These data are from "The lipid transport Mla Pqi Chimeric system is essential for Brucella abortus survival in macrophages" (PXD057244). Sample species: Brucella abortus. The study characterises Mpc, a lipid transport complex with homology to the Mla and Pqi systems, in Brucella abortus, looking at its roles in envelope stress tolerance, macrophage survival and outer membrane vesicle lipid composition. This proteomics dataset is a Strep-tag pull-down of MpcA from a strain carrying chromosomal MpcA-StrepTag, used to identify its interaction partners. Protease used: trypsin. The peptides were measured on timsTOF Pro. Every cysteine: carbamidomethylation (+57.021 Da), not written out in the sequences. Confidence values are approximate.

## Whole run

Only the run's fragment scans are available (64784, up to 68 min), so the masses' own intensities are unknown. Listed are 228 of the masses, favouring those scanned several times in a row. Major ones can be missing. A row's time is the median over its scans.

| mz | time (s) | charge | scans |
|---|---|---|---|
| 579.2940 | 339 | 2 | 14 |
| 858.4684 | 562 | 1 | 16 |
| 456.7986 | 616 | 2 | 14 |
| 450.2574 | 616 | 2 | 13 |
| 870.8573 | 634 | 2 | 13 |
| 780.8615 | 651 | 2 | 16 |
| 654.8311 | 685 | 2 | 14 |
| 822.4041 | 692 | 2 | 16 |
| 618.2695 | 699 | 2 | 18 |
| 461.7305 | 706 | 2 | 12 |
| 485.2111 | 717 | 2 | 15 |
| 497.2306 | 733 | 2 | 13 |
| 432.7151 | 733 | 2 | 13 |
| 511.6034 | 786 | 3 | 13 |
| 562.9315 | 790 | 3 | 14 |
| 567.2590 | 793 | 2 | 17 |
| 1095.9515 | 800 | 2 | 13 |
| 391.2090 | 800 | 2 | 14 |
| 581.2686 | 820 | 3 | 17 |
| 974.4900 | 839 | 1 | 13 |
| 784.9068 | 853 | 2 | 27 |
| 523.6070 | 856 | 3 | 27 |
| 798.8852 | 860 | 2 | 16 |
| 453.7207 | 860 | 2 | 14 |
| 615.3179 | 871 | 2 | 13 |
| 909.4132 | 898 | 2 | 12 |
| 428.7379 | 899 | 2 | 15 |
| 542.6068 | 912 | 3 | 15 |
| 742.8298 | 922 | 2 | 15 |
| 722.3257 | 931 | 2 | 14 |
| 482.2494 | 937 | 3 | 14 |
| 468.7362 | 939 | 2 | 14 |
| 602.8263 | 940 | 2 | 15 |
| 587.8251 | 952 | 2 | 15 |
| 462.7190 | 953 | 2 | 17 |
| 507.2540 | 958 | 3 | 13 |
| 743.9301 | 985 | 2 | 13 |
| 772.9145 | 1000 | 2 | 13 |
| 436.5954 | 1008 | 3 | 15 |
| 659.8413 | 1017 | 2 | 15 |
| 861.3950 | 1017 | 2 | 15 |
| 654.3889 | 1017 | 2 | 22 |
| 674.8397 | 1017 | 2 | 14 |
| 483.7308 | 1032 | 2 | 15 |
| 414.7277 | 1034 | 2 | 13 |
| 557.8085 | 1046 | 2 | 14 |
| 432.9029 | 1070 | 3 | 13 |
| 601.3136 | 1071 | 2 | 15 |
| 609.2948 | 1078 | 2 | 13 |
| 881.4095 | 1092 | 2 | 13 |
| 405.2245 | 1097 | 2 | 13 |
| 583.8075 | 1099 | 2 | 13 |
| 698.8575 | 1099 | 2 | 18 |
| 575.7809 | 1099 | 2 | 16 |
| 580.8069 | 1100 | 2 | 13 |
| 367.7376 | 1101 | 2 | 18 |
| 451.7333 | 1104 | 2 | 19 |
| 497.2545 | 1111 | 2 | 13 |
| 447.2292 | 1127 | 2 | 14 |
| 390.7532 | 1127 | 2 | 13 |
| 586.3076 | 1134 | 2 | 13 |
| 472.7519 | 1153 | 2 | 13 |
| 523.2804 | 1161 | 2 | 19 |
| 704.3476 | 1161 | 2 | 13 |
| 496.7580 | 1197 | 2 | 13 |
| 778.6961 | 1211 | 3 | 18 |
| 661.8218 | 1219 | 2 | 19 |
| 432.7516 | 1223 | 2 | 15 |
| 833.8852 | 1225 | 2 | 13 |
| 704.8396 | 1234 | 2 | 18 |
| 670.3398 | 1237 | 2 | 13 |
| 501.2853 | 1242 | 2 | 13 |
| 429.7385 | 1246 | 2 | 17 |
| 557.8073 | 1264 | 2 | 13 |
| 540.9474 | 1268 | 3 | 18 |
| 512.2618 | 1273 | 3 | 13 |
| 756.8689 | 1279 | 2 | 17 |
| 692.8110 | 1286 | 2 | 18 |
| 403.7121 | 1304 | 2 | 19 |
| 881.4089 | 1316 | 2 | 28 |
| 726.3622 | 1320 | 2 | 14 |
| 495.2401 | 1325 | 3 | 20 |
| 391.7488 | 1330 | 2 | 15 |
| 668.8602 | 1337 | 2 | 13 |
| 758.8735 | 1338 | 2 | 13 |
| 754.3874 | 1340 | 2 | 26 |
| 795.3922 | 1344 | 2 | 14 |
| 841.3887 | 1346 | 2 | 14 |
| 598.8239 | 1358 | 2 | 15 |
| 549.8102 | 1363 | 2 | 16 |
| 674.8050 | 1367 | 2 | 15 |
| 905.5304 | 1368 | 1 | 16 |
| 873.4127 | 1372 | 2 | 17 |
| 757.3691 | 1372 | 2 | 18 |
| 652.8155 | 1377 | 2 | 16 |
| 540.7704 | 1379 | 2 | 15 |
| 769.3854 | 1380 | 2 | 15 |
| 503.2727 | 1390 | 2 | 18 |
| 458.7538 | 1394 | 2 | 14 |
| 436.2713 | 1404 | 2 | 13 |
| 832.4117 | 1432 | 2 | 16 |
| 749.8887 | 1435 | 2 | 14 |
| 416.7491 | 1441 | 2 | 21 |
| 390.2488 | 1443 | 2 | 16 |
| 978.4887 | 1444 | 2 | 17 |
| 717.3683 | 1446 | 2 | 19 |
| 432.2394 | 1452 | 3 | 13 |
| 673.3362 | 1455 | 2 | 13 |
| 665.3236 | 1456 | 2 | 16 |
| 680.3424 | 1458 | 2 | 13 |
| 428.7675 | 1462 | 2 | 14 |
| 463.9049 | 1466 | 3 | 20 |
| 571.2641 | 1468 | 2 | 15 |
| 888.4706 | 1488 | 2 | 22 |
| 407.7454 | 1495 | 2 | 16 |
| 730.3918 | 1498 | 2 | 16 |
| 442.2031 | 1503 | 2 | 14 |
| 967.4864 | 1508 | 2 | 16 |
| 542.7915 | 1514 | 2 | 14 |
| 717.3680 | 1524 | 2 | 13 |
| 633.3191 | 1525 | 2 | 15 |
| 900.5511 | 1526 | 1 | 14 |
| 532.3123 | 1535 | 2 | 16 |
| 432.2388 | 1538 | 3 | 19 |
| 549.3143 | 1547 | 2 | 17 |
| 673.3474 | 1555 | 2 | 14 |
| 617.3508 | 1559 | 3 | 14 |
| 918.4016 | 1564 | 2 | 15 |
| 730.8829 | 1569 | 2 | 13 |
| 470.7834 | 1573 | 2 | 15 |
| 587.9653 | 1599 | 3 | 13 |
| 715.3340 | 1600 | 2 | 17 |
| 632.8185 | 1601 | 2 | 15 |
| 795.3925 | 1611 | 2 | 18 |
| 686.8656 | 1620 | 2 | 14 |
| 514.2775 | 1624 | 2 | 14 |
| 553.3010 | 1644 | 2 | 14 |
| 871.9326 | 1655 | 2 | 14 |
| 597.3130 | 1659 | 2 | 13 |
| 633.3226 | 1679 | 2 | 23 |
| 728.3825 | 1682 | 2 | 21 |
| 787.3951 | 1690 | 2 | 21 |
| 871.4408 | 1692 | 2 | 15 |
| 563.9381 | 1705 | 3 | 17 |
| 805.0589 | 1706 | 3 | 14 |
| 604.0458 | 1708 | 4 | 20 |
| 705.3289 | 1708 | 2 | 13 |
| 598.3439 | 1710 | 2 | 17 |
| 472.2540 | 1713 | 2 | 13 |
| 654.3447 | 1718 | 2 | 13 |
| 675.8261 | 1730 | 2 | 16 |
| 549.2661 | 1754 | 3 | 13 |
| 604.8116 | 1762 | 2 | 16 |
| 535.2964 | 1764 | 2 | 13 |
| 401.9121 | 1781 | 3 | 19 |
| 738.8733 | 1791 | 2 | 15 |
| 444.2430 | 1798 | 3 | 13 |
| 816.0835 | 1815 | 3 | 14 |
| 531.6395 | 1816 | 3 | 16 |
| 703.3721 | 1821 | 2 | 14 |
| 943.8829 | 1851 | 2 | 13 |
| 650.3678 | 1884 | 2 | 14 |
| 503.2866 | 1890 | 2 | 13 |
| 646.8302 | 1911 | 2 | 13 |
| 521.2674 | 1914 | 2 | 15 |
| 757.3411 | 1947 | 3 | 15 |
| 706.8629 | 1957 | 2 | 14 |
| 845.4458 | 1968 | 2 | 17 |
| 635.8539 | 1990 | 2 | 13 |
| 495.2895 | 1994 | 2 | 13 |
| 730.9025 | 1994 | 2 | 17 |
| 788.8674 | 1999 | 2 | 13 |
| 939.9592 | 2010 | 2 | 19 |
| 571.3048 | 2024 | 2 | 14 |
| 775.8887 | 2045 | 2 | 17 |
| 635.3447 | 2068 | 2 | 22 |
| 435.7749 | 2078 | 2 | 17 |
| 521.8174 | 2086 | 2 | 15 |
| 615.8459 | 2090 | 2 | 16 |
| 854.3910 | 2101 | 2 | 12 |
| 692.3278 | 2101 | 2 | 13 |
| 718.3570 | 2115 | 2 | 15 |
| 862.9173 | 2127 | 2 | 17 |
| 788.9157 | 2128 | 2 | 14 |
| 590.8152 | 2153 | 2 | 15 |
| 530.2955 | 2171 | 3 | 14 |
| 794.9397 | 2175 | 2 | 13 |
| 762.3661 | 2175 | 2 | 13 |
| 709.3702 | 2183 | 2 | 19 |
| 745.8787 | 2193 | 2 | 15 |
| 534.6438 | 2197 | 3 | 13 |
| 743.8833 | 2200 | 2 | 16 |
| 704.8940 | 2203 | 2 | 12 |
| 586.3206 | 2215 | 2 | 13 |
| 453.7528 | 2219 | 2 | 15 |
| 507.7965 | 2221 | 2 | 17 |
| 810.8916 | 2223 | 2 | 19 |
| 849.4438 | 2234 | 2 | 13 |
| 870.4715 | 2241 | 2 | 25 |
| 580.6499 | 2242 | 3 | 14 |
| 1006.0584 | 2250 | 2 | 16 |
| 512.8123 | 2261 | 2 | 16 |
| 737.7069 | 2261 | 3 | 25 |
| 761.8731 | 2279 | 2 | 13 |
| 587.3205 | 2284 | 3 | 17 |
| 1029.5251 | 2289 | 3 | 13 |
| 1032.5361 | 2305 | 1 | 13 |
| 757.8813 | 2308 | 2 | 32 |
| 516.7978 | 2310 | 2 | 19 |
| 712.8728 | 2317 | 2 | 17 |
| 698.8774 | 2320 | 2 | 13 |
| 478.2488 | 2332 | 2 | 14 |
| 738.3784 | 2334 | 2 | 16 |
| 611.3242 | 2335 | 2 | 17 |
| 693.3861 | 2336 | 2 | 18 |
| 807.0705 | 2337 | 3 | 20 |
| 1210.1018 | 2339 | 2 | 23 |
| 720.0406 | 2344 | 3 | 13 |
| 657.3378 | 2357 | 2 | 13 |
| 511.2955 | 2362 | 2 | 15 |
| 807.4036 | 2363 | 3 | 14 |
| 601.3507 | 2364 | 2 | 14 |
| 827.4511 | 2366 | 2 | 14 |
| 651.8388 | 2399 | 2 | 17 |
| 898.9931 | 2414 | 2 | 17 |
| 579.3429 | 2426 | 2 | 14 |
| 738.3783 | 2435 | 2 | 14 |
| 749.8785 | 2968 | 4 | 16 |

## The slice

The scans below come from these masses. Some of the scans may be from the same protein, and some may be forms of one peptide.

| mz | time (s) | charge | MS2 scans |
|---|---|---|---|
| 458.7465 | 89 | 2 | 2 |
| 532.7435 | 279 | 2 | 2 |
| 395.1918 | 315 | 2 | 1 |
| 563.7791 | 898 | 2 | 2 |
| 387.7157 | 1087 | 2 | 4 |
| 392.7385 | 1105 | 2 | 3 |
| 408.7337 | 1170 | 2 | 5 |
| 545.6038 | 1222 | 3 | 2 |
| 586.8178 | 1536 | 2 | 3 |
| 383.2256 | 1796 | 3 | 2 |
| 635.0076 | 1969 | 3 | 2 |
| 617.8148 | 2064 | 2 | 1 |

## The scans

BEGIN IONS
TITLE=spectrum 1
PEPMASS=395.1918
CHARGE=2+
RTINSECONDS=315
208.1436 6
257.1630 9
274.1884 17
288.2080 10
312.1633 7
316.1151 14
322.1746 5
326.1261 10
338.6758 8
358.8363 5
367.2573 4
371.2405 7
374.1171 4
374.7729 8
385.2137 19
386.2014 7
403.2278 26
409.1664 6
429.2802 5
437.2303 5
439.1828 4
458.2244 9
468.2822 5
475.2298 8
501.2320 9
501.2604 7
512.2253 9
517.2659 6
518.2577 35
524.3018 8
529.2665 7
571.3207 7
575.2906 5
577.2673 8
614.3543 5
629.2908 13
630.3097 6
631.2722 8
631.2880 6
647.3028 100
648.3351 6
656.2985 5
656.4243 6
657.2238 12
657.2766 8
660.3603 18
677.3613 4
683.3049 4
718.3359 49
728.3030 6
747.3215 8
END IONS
Interpretation: AAEDEVR (very high, 99%)
Peak annotations: [(274.1884, "y2"), (403.2278, "y3"), (518.2577, "y4"), (647.3028, "y5"), (718.3359, "y6"), (257.1630, "y2-NH3"), (385.2137, "y3-H2O"), (386.2014, "y3-NH3"), (501.2320, "y4-NH3"), (629.2908, "y5-H2O"), (316.1151, "int. AED"), (374.1171, "int. EDE")]

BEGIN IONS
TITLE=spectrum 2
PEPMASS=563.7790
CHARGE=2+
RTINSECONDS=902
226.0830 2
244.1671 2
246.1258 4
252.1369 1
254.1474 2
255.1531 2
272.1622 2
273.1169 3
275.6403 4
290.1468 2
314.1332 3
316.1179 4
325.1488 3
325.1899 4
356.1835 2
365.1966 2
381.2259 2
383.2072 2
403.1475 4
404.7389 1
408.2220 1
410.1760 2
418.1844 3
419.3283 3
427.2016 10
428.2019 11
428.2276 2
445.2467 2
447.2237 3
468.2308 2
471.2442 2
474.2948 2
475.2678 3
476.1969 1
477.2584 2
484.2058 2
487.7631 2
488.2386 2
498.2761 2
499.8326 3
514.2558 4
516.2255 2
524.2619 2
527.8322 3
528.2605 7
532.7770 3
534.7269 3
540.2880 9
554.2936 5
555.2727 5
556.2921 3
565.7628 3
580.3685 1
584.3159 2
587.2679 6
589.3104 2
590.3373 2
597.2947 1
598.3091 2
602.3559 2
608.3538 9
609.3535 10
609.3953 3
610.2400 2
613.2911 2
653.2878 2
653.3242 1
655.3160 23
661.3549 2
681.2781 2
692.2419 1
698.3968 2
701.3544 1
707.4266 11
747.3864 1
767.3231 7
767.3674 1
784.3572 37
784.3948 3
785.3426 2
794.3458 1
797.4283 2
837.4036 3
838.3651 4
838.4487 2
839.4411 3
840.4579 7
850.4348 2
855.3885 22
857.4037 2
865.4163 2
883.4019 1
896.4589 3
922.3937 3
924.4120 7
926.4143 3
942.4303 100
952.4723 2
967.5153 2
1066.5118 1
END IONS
Interpretation: AISAEDLHDR (very high, 99%)
Peak annotations: [(290.1468, "y2"), (427.2016, "y3"), (540.2880, "y4"), (655.3160, "y5"), (784.3572, "y6"), (855.3885, "y7"), (428.2019, "y7²⁺"), (942.4303, "y8"), (528.2605, "y9²⁺"), (272.1622, "b3"), (587.2679, "b6"), (837.4036, "b8"), (273.1169, "y2-NH3"), (410.1760, "y3-NH3"), (767.3231, "y6-NH3"), (838.3651, "y7-NH3"), (924.4120, "y8-H2O"), (254.1474, "b3-H2O"), (325.1899, "b4-H2O"), (244.1671, "a3"), (555.2727, "precursor-NH3²⁺"), (403.1475, "int. SAED")]

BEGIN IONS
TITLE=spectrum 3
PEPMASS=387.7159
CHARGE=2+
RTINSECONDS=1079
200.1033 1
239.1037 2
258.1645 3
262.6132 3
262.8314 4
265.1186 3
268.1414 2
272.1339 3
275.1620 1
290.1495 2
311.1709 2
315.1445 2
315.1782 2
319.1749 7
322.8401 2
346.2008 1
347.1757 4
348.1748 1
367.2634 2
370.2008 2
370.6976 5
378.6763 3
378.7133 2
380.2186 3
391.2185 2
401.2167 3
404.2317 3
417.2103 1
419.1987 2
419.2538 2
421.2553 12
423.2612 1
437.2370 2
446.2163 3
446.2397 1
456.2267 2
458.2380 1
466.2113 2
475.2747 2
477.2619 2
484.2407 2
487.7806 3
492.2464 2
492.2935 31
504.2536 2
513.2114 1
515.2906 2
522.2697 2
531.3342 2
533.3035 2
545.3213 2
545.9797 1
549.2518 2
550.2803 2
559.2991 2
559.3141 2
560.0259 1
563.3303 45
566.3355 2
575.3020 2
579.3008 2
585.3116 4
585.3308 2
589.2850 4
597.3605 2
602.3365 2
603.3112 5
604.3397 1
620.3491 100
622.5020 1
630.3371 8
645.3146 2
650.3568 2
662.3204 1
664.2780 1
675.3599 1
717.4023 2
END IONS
Interpretation: GPGAAFVR (very high, 99%)
Peak annotations: [(421.2553, "y3"), (492.2935, "y4"), (563.3303, "y5"), (620.3491, "y6"), (717.4023, "y7"), (404.2317, "y3-NH3"), (378.7133, "precursor-H2O²⁺"), (200.1033, "int. GAA"), (290.1495, "int. AAF")]

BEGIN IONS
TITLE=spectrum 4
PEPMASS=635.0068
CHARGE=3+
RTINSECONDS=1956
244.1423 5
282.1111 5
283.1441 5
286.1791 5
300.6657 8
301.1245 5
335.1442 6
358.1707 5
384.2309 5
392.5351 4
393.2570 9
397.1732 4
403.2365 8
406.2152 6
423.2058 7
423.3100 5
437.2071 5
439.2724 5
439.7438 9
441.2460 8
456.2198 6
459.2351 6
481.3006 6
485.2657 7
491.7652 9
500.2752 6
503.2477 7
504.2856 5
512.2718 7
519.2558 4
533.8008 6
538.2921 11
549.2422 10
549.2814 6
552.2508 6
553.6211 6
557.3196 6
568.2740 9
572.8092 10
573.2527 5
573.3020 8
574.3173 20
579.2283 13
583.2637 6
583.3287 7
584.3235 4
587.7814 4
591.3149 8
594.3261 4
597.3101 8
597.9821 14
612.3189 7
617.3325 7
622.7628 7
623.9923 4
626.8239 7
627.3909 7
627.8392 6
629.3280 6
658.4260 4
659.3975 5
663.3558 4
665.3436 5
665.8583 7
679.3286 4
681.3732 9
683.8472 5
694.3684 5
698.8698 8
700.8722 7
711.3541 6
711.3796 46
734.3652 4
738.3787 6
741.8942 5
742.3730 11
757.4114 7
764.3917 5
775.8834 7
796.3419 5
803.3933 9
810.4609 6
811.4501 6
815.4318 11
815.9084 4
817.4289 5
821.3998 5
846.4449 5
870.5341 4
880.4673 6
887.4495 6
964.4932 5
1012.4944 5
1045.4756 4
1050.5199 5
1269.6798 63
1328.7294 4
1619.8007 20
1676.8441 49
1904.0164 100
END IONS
Interpretation: IIGHSATLNDAVHALDGAK (very high, 99%)
Peak annotations: [(574.3173, "y6"), (711.3796, "y7"), (810.4609, "y8"), (441.2460, "y9²⁺"), (612.3189, "y12²⁺"), (741.8942, "y15²⁺"), (1619.8007, "y16"), (1676.8441, "y17"), (597.3101, "y18³⁺"), (665.3436, "b13²⁺"), (700.8722, "b14²⁺"), (757.4114, "b15²⁺"), (485.2657, "y5-H2O"), (503.2477, "b10-NH3²⁺"), (629.3280, "precursor-NH3³⁺"), (286.1791, "int. ATL")]

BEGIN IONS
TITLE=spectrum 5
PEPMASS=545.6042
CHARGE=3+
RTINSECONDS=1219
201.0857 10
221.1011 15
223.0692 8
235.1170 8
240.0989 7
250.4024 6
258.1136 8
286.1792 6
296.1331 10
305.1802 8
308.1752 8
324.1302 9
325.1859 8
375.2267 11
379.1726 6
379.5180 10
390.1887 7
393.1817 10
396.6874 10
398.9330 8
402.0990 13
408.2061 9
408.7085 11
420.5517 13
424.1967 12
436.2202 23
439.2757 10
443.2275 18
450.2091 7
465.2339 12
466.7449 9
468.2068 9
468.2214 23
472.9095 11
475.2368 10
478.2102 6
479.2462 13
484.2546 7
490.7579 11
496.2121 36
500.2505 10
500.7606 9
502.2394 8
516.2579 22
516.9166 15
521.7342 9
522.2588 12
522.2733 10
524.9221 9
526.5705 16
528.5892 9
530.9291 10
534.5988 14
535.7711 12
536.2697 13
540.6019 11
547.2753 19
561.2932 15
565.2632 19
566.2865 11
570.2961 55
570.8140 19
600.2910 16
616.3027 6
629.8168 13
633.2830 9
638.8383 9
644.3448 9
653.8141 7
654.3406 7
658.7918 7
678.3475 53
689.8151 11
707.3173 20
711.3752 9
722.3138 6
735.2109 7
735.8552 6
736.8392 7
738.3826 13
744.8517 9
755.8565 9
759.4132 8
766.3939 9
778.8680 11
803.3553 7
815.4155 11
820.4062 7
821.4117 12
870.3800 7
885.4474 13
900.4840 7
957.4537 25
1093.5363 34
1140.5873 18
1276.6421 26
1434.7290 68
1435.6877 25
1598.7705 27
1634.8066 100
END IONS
Interpretation: AEGTHPGGIHIEMTGK (very high, 99%)
Peak annotations: [(305.1802, "y3"), (436.2202, "y4"), (565.2632, "y5"), (678.3475, "y6"), (815.4155, "y7"), (408.2061, "y7²⁺"), (570.2961, "y11²⁺"), (1276.6421, "y12"), (638.8383, "y12²⁺"), (1434.7290, "y14"), (201.0857, "b2"), (258.1136, "b3"), (496.2121, "b5"), (707.3173, "b8"), (820.4062, "b9"), (957.4537, "b10"), (535.7711, "b11²⁺"), (600.2910, "b12²⁺"), (744.8517, "b15²⁺"), (484.2546, "y9-H2O²⁺"), (561.2932, "y11-H2O²⁺"), (629.8168, "y12-H2O²⁺"), (240.0989, "b3-H2O"), (478.2102, "b5-H2O"), (735.8552, "b15-H2O²⁺"), (468.2214, "a5"), (296.1331, "int. GTH"), (325.1859, "int. PGGI"), (536.2697, "b11²⁺ iso1")]

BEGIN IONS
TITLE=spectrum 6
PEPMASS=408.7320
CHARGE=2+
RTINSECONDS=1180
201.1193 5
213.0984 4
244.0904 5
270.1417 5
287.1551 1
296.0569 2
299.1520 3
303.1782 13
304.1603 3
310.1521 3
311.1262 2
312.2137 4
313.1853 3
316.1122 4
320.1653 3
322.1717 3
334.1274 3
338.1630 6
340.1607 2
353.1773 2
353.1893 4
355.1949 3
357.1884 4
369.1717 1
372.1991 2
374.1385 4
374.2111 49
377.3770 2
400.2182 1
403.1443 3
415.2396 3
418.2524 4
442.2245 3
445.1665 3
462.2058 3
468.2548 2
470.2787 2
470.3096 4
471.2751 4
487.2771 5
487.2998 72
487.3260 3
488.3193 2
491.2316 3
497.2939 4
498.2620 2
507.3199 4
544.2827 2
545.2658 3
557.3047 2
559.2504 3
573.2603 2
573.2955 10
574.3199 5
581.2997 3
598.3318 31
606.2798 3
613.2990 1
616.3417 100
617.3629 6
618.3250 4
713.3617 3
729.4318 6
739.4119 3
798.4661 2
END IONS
Interpretation: SLELAGAR (very high, 99%)
Peak annotations: [(303.1782, "y3"), (374.2111, "y4"), (487.2998, "y5"), (616.3417, "y6"), (729.4318, "y7"), (357.1884, "y4-NH3"), (470.2787, "y5-NH3"), (598.3318, "y6-H2O"), (400.2182, "precursor-NH3²⁺"), (313.1853, "int. LAGA")]

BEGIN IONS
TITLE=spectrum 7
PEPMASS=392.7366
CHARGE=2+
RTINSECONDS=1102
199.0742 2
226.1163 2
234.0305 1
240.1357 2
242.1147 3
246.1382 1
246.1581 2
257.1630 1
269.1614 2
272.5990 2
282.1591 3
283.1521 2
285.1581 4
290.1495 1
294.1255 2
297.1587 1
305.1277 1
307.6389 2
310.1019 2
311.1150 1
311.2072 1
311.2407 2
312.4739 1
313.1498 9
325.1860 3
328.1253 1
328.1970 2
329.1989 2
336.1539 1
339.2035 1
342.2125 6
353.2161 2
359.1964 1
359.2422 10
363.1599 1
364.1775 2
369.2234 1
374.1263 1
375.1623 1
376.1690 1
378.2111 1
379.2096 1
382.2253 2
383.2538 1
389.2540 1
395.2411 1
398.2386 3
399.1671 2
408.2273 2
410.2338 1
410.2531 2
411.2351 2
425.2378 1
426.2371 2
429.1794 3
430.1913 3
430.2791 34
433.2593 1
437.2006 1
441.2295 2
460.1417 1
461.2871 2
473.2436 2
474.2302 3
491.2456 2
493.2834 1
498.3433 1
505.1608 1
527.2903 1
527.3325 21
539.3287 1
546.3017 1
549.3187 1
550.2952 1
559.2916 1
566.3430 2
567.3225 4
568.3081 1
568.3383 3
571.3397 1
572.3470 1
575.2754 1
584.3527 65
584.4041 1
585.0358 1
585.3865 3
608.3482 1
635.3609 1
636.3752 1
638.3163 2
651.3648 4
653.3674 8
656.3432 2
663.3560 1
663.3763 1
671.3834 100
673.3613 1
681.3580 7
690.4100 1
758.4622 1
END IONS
Interpretation: LSGPALAR (very high, 99%)
Peak annotations: [(246.1581, "y2"), (359.2422, "y3"), (430.2791, "y4"), (527.3325, "y5"), (584.3527, "y6"), (671.3834, "y7"), (426.2371, "b5"), (539.3287, "b6"), (342.2125, "y3-NH3"), (567.3225, "y6-NH3"), (653.3674, "y7-H2O"), (240.1357, "b3-H2O"), (408.2273, "b5-H2O"), (398.2386, "a5"), (242.1147, "int. SGP"), (313.1498, "int. SGPA"), (339.2035, "int. GPAL")]

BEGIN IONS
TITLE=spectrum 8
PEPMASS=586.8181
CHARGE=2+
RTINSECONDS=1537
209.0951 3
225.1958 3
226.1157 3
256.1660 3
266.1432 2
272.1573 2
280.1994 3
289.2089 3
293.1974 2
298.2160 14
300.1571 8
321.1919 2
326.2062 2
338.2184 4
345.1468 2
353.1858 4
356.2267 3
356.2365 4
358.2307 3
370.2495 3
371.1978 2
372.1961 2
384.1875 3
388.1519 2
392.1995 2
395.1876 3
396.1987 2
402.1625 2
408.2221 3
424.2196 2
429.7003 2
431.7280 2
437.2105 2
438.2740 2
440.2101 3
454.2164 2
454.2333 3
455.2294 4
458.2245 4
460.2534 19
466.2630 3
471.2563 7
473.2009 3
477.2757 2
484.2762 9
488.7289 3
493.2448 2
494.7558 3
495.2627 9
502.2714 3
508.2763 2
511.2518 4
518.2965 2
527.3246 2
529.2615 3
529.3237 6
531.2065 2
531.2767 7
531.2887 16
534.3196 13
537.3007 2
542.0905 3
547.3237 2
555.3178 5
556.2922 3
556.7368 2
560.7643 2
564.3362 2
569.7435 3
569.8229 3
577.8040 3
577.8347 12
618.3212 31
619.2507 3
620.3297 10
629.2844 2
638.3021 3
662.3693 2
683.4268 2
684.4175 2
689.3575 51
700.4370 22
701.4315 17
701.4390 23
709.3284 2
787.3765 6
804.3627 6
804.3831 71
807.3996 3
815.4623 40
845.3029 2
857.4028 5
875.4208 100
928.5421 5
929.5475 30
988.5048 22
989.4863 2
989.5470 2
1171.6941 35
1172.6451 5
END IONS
Interpretation: ALLADASAGVER (very high, 99%)
Peak annotations: [(460.2534, "y4"), (531.2887, "y5"), (618.3212, "y6"), (689.3575, "y7"), (804.3831, "y8"), (875.4208, "y9"), (988.5048, "y10"), (494.7558, "y10²⁺"), (298.2160, "b3"), (484.2762, "b5"), (555.3178, "b6"), (857.4028, "y9-H2O"), (429.7003, "y9-NH3²⁺"), (280.1994, "b3-H2O"), (466.2630, "b5-H2O"), (537.3007, "b6-H2O"), (300.1571, "int. LAD")]
Another precursor seems to contribute: NKIDPTLTLR, 2+, precursor 585.85. Ions: b3 356.2267, b4 471.2563, y6 700.4370, y7 815.4623, y8 928.5421

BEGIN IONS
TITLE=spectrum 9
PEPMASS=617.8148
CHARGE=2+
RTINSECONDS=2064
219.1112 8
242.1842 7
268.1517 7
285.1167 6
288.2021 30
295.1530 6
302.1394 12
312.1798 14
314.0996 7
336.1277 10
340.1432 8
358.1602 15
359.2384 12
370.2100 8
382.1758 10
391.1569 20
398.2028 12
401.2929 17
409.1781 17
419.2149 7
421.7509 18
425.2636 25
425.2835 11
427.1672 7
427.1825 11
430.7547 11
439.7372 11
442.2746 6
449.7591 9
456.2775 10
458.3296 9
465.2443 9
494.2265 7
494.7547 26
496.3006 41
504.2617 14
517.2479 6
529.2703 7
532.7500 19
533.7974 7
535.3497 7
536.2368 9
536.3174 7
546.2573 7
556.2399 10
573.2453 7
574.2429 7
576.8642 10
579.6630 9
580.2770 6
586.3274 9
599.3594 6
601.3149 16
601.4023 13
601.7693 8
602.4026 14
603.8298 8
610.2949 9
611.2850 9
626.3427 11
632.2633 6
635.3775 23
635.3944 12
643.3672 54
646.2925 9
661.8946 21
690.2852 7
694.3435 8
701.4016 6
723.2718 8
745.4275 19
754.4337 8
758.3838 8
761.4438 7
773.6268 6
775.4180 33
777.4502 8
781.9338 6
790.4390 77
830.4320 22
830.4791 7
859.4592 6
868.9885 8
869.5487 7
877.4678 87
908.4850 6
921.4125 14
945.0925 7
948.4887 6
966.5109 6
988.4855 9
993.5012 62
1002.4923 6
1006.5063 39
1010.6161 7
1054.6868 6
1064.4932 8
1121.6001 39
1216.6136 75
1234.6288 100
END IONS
Interpretation: EVESFFAIHR (very high, 99%)
Peak annotations: [(312.1798, "y2"), (425.2636, "y3"), (496.3006, "y4"), (643.3672, "y5"), (790.4390, "y6"), (877.4678, "y7"), (1006.5063, "y8"), (358.1602, "b3"), (295.1530, "y2-NH3"), (626.3427, "y5-NH3"), (859.4592, "y7-H2O"), (988.4855, "y8-H2O"), (494.7547, "y8-H2O²⁺"), (427.1825, "b4-H2O"), (574.2429, "b5-H2O"), (1234.6288, "precursor"), (382.1758, "int. SFF")]

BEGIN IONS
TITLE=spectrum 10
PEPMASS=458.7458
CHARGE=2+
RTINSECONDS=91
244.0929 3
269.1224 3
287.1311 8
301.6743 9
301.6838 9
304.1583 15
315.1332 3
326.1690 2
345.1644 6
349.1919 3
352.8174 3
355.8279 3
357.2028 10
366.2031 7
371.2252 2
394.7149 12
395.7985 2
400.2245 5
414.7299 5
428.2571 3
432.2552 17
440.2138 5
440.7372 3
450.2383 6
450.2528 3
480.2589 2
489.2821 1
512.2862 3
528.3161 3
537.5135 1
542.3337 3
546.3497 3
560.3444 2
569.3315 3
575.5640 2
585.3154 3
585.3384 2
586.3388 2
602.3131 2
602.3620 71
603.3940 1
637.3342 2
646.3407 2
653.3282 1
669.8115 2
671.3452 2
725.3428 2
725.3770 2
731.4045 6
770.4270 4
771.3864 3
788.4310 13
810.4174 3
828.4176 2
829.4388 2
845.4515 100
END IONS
Interpretation: AGGEGLKER (very high, 99%)
Peak annotations: [(304.1583, "y2"), (432.2552, "y3"), (602.3620, "y5"), (301.6838, "y5²⁺"), (731.4045, "y6"), (366.2031, "y6²⁺"), (788.4310, "y7"), (394.7149, "y7²⁺"), (845.4515, "y8"), (315.1332, "b4"), (287.1311, "y2-NH3"), (528.3161, "y4-NH3"), (585.3384, "y5-NH3"), (357.2028, "y6-H2O²⁺"), (770.4270, "y7-H2O"), (771.3864, "y7-NH3"), (828.4176, "y8-NH3"), (725.3428, "b8-NH3"), (450.2383, "precursor-NH3²⁺"), (244.0929, "int. GGE"), (371.2252, "int. LKE")]

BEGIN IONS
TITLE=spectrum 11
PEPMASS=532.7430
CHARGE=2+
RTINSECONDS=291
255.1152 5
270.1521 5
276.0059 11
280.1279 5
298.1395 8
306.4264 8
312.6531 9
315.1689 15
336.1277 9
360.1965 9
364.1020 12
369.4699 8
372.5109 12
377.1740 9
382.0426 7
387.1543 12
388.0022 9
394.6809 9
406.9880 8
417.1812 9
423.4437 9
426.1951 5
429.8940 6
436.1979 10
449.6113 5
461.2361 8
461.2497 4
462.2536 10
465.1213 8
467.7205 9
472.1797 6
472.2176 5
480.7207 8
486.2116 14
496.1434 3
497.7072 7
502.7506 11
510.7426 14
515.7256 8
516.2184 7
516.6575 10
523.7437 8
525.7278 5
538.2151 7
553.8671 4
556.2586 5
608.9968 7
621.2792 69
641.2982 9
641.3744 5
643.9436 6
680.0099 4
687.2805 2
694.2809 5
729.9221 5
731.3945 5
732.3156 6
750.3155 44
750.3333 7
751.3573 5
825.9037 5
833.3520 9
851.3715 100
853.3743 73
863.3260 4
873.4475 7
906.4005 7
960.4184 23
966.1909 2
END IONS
Interpretation: NVTECTGGAR (very high, 99%)
Peak annotations: [(360.1965, "y4"), (461.2497, "y5"), (621.2792, "y6"), (750.3155, "y7"), (851.3715, "y8"), (426.1951, "y8²⁺"), (315.1689, "b3"), (732.3156, "y7-H2O"), (833.3520, "y8-H2O"), (417.1812, "y8-H2O²⁺"), (298.1395, "b3-NH3"), (687.2805, "b6-H2O"), (523.7437, "precursor-H2O²⁺")]

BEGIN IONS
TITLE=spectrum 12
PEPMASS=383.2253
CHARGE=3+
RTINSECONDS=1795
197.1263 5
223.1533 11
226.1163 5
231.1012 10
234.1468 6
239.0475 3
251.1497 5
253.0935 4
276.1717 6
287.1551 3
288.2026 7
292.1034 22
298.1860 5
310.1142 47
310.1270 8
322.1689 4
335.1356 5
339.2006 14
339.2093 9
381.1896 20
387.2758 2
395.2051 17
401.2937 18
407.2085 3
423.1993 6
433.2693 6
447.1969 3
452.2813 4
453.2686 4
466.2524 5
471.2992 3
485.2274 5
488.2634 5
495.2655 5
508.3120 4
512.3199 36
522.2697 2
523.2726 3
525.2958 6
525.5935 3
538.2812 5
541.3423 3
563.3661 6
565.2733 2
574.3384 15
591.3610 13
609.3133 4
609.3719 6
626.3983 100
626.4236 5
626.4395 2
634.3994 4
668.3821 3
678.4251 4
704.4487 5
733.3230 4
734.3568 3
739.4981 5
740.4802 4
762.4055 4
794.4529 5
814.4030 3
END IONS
Interpretation: VGDHLPQLIR (high, 85%)
Peak annotations: [(288.2026, "y2"), (401.2937, "y3"), (626.3983, "y5"), (522.2697, "b5"), (512.3199, "y4-NH3"), (609.3719, "y5-NH3"), (310.1142, "int. GDH"), (339.2006, "int. LPQ"), (423.1993, "int. GDHL")]

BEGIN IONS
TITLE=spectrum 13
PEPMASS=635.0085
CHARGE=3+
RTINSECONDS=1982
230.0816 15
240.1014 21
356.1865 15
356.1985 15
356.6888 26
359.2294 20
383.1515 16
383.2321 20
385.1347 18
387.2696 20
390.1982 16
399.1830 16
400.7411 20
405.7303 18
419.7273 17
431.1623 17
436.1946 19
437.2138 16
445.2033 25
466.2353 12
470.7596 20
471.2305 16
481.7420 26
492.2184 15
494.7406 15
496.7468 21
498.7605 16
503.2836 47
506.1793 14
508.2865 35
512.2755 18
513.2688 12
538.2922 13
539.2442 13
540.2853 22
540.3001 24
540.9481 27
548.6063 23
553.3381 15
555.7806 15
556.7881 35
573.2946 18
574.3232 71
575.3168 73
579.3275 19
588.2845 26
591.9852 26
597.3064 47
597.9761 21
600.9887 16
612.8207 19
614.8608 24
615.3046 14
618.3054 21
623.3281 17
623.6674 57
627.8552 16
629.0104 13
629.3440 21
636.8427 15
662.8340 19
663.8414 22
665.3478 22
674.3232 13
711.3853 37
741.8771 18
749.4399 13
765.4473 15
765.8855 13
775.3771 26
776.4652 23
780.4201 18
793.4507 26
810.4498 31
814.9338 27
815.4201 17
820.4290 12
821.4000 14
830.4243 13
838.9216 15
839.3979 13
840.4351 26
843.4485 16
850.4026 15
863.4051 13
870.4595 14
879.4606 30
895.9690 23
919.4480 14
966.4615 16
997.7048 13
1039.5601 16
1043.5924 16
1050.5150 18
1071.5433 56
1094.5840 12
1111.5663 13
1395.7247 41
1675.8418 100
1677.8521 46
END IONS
Same precursor as scan 4 and at about the same time. Shared peaks include that scan's b13²⁺, y6, y7, y8 and y15²⁺.
Interpretation: IIGHSATLNDAVHALDGAK (very high, 99%)
Peak annotations: [(390.1982, "y4"), (503.2836, "y5"), (574.3232, "y6"), (711.3853, "y7"), (356.1985, "y7²⁺"), (810.4498, "y8"), (405.7303, "y8²⁺"), (498.7605, "y10²⁺"), (555.7806, "y11²⁺"), (662.8340, "y13²⁺"), (1395.7247, "y14"), (741.8771, "y15²⁺"), (838.9216, "y17²⁺"), (508.2865, "b5"), (579.3275, "b6"), (793.4507, "b8"), (665.3478, "b13²⁺"), (814.9338, "b16²⁺"), (843.4485, "b17²⁺"), (830.4243, "y17-NH3²⁺"), (629.0104, "precursor-H2O³⁺"), (437.2138, "int. HALD"), (629.3440, "precursor-H2O³⁺ iso1")]

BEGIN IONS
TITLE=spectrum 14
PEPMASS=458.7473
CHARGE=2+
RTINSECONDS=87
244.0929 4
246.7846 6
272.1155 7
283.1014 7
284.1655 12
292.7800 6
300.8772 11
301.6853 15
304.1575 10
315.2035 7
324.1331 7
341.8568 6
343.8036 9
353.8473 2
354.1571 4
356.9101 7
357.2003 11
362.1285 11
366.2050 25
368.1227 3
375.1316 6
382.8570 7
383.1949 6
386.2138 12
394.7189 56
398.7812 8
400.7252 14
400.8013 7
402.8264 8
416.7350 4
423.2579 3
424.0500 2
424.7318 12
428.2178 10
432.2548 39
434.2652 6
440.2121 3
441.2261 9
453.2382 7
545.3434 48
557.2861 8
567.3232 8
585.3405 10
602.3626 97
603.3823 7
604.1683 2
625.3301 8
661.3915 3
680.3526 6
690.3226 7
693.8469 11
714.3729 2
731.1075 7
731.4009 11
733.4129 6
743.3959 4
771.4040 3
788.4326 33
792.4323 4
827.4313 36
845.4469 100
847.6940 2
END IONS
The same precursor as scan 10 and at about the same time. Recurring here: that scan's y3, y5, y5²⁺, y6, y6²⁺, y7, y7²⁺ and y8.
Interpretation: AGGEGLKER (very high, 99%)
Peak annotations: [(304.1575, "y2"), (432.2548, "y3"), (545.3434, "y4"), (602.3626, "y5"), (301.6853, "y5²⁺"), (731.4009, "y6"), (366.2050, "y6²⁺"), (788.4326, "y7"), (394.7189, "y7²⁺"), (845.4469, "y8"), (585.3405, "y5-NH3"), (714.3729, "y6-NH3"), (357.2003, "y6-H2O²⁺"), (771.4040, "y7-NH3"), (827.4313, "y8-H2O"), (244.0929, "int. GGE")]

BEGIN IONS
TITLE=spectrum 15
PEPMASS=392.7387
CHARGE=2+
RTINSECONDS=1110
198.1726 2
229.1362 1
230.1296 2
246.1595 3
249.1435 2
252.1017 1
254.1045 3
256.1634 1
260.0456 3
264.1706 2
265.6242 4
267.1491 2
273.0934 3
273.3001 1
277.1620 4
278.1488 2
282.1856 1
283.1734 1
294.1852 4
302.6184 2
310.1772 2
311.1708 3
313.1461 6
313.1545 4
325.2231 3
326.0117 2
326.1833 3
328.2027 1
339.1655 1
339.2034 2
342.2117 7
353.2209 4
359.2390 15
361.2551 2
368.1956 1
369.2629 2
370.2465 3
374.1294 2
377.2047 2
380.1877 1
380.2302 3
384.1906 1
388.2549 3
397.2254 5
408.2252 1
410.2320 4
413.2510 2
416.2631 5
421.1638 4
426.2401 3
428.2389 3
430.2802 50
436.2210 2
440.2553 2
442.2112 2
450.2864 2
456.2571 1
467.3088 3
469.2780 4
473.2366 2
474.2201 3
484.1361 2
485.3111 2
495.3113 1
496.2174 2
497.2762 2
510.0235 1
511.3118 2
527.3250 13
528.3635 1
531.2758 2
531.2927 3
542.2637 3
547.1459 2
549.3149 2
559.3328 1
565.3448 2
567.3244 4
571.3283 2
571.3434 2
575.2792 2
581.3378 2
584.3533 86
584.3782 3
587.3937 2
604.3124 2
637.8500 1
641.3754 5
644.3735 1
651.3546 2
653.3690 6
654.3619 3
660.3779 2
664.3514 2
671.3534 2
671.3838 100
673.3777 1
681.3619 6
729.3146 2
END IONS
Same precursor as scan 7 and at about the same time. Recurring here: scan 7's b5, y2, y3, y4, y5, y6 and y7.
Interpretation: LSGPALAR (very high, 99%)
Peak annotations: [(246.1595, "y2"), (359.2390, "y3"), (430.2802, "y4"), (527.3250, "y5"), (264.1706, "y5²⁺"), (584.3533, "y6"), (671.3838, "y7"), (426.2401, "b5"), (342.2117, "y3-NH3"), (413.2510, "y4-NH3"), (567.3244, "y6-NH3"), (653.3690, "y7-H2O"), (654.3619, "y7-NH3"), (408.2252, "b5-H2O"), (313.1545, "int. SGPA"), (339.2034, "int. GPAL"), (353.2209, "int. PALA")]

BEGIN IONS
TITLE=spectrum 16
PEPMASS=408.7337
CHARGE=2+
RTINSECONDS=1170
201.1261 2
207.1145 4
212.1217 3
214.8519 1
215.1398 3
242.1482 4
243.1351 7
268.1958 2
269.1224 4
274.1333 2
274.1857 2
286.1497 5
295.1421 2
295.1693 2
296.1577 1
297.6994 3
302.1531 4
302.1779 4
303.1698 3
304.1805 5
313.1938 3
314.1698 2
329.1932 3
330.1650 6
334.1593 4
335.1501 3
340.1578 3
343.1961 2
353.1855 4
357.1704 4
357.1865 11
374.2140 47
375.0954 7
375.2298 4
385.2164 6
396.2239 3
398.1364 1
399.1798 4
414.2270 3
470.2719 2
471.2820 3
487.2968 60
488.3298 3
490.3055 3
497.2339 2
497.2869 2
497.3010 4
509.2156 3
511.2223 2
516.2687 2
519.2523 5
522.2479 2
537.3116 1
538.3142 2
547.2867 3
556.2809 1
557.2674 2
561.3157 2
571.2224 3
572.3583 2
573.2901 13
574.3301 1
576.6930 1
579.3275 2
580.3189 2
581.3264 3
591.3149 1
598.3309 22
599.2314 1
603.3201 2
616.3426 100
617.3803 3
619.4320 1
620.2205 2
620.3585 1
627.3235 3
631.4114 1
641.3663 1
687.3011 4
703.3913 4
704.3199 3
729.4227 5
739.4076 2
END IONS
The same precursor as scan 6 and at about the same time. Shared peaks include scan 6's y4, y5, y6 and y7.
Interpretation: SLELAGAR (very high, 98%)
Peak annotations: [(374.2140, "y4"), (487.2968, "y5"), (616.3426, "y6"), (729.4227, "y7"), (201.1261, "b2"), (330.1650, "b3"), (286.1497, "y3-NH3"), (357.1865, "y4-NH3"), (470.2719, "y5-NH3"), (598.3309, "y6-H2O"), (215.1398, "int. LE-CO"), (242.1482, "int. LAG"), (243.1351, "int. LE"), (296.1577, "int. ELA-H2O"), (314.1698, "int. ELA")]

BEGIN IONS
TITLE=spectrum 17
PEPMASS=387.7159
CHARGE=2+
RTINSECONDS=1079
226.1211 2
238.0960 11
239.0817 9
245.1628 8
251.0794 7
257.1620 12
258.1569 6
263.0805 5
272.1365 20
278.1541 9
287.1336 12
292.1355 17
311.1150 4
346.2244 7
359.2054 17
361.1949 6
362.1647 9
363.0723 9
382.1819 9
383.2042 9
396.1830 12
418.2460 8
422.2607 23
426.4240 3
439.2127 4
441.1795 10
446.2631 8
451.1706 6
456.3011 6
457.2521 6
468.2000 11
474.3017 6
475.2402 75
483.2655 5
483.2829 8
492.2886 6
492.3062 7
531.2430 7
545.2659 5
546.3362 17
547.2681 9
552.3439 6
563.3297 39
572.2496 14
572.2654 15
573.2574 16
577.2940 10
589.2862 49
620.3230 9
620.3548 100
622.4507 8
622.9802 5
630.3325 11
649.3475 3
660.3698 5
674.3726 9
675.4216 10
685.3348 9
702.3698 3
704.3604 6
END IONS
Same precursor as scan 3 and at about the same time. Recurring here: that scan's y4, y5 and y6.
Interpretation: GPGAAFVR (high, 95%)
Peak annotations: [(492.2886, "y4"), (563.3297, "y5"), (620.3548, "y6"), (359.2054, "y7²⁺"), (257.1620, "y2-NH3")]

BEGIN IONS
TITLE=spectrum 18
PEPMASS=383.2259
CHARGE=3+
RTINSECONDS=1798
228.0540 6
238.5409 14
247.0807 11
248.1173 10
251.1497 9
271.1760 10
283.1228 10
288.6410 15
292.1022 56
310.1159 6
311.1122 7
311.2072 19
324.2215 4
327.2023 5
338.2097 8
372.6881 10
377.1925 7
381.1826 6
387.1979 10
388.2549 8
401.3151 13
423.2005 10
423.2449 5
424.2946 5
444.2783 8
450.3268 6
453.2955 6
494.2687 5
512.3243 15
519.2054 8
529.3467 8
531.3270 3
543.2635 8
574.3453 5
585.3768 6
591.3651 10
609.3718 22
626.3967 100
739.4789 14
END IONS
Interpretation: VGDHLPQLIR (high, 90%)
Peak annotations: [(529.3467, "y4"), (626.3967, "y5"), (739.4789, "y6"), (271.1760, "y2-NH3"), (512.3243, "y4-NH3"), (609.3718, "y5-NH3"), (310.1159, "int. GDH"), (423.2005, "int. GDHL")]

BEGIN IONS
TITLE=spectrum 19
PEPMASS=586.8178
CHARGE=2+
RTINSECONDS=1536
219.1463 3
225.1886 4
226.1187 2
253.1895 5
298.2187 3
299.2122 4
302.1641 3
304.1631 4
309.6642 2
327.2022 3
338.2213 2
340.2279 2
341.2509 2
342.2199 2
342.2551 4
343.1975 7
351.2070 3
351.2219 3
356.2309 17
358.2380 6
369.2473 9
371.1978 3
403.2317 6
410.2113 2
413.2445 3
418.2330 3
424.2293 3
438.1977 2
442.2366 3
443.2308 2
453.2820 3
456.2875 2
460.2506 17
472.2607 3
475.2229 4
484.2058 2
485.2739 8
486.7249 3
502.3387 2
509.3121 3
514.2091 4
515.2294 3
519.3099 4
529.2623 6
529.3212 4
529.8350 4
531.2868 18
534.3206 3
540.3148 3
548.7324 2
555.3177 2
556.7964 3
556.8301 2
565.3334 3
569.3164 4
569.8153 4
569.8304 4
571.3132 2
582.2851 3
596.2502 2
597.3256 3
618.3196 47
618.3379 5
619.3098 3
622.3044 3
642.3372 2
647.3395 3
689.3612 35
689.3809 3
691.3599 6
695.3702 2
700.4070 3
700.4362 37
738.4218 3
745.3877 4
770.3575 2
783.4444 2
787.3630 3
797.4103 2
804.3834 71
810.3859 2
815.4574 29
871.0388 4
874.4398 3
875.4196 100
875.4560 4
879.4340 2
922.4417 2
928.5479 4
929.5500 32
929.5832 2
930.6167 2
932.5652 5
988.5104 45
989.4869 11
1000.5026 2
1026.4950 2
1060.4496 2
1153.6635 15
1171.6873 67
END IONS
Same precursor as scan 8 and at about the same time. The peaks in common include that scan's b6, y4, y5, y6, y7, y8, y9 and y10.
Interpretation: ALLADASAGVER (very high, 99%)
Peak annotations: [(304.1631, "y2"), (403.2317, "y3"), (460.2506, "y4"), (531.2868, "y5"), (618.3196, "y6"), (309.6642, "y6²⁺"), (689.3612, "y7"), (804.3834, "y8"), (875.4196, "y9"), (988.5104, "y10"), (369.2473, "b4"), (555.3177, "b6"), (642.3372, "b7"), (442.2366, "y4-H2O"), (443.2308, "y4-NH3"), (787.3630, "y8-NH3"), (695.3702, "b8-H2O")]
Another precursor seems to contribute: NKIDPTLTLR, 2+, precursor 585.85. Ions: b3 356.2309, y6 700.4362, y7 815.4574, y8 928.5479

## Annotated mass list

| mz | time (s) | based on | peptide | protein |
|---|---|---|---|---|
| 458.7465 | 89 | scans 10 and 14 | AGGEGLKER | exbB |
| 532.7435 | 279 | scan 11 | NVTECTGGAR | dhs |
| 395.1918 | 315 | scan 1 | AAEDEVR | exbB |
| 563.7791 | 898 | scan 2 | AISAEDLHDR | dhs |
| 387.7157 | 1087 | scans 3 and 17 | GPGAAFVR | exbB |
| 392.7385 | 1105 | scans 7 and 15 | LSGPALAR | exbB |
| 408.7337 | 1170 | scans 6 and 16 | SLELAGAR | exbB |
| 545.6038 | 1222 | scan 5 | AEGTHPGGIHIEMTGK | dhs |
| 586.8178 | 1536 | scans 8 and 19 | ALLADASAGVER | exbB |
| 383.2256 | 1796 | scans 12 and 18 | VGDHLPQLIR | dhs |
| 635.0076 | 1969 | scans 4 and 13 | IIGHSATLNDAVHALDGAK | exbB |
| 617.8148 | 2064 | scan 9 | EVESFFAIHR | dhs |

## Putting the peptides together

- Scans 1, 3, 4, 6, 7, 8, 10, 13, 14, 15, 16, 17 and 19: 7 peptides of Biopolymer transport protein ExbB (exbB, Q57BL1). These scans cover residues 111-118, 127-177 and 274-285 of its 307 residues.
- Scans 2, 5, 9, 11, 12 and 18: 5 peptides of Phospho-2-dehydro-3-deoxyheptonate aldolase (dhs, Q57DB6). These scans cover residues 328-337 and 374-419 of its 459 residues.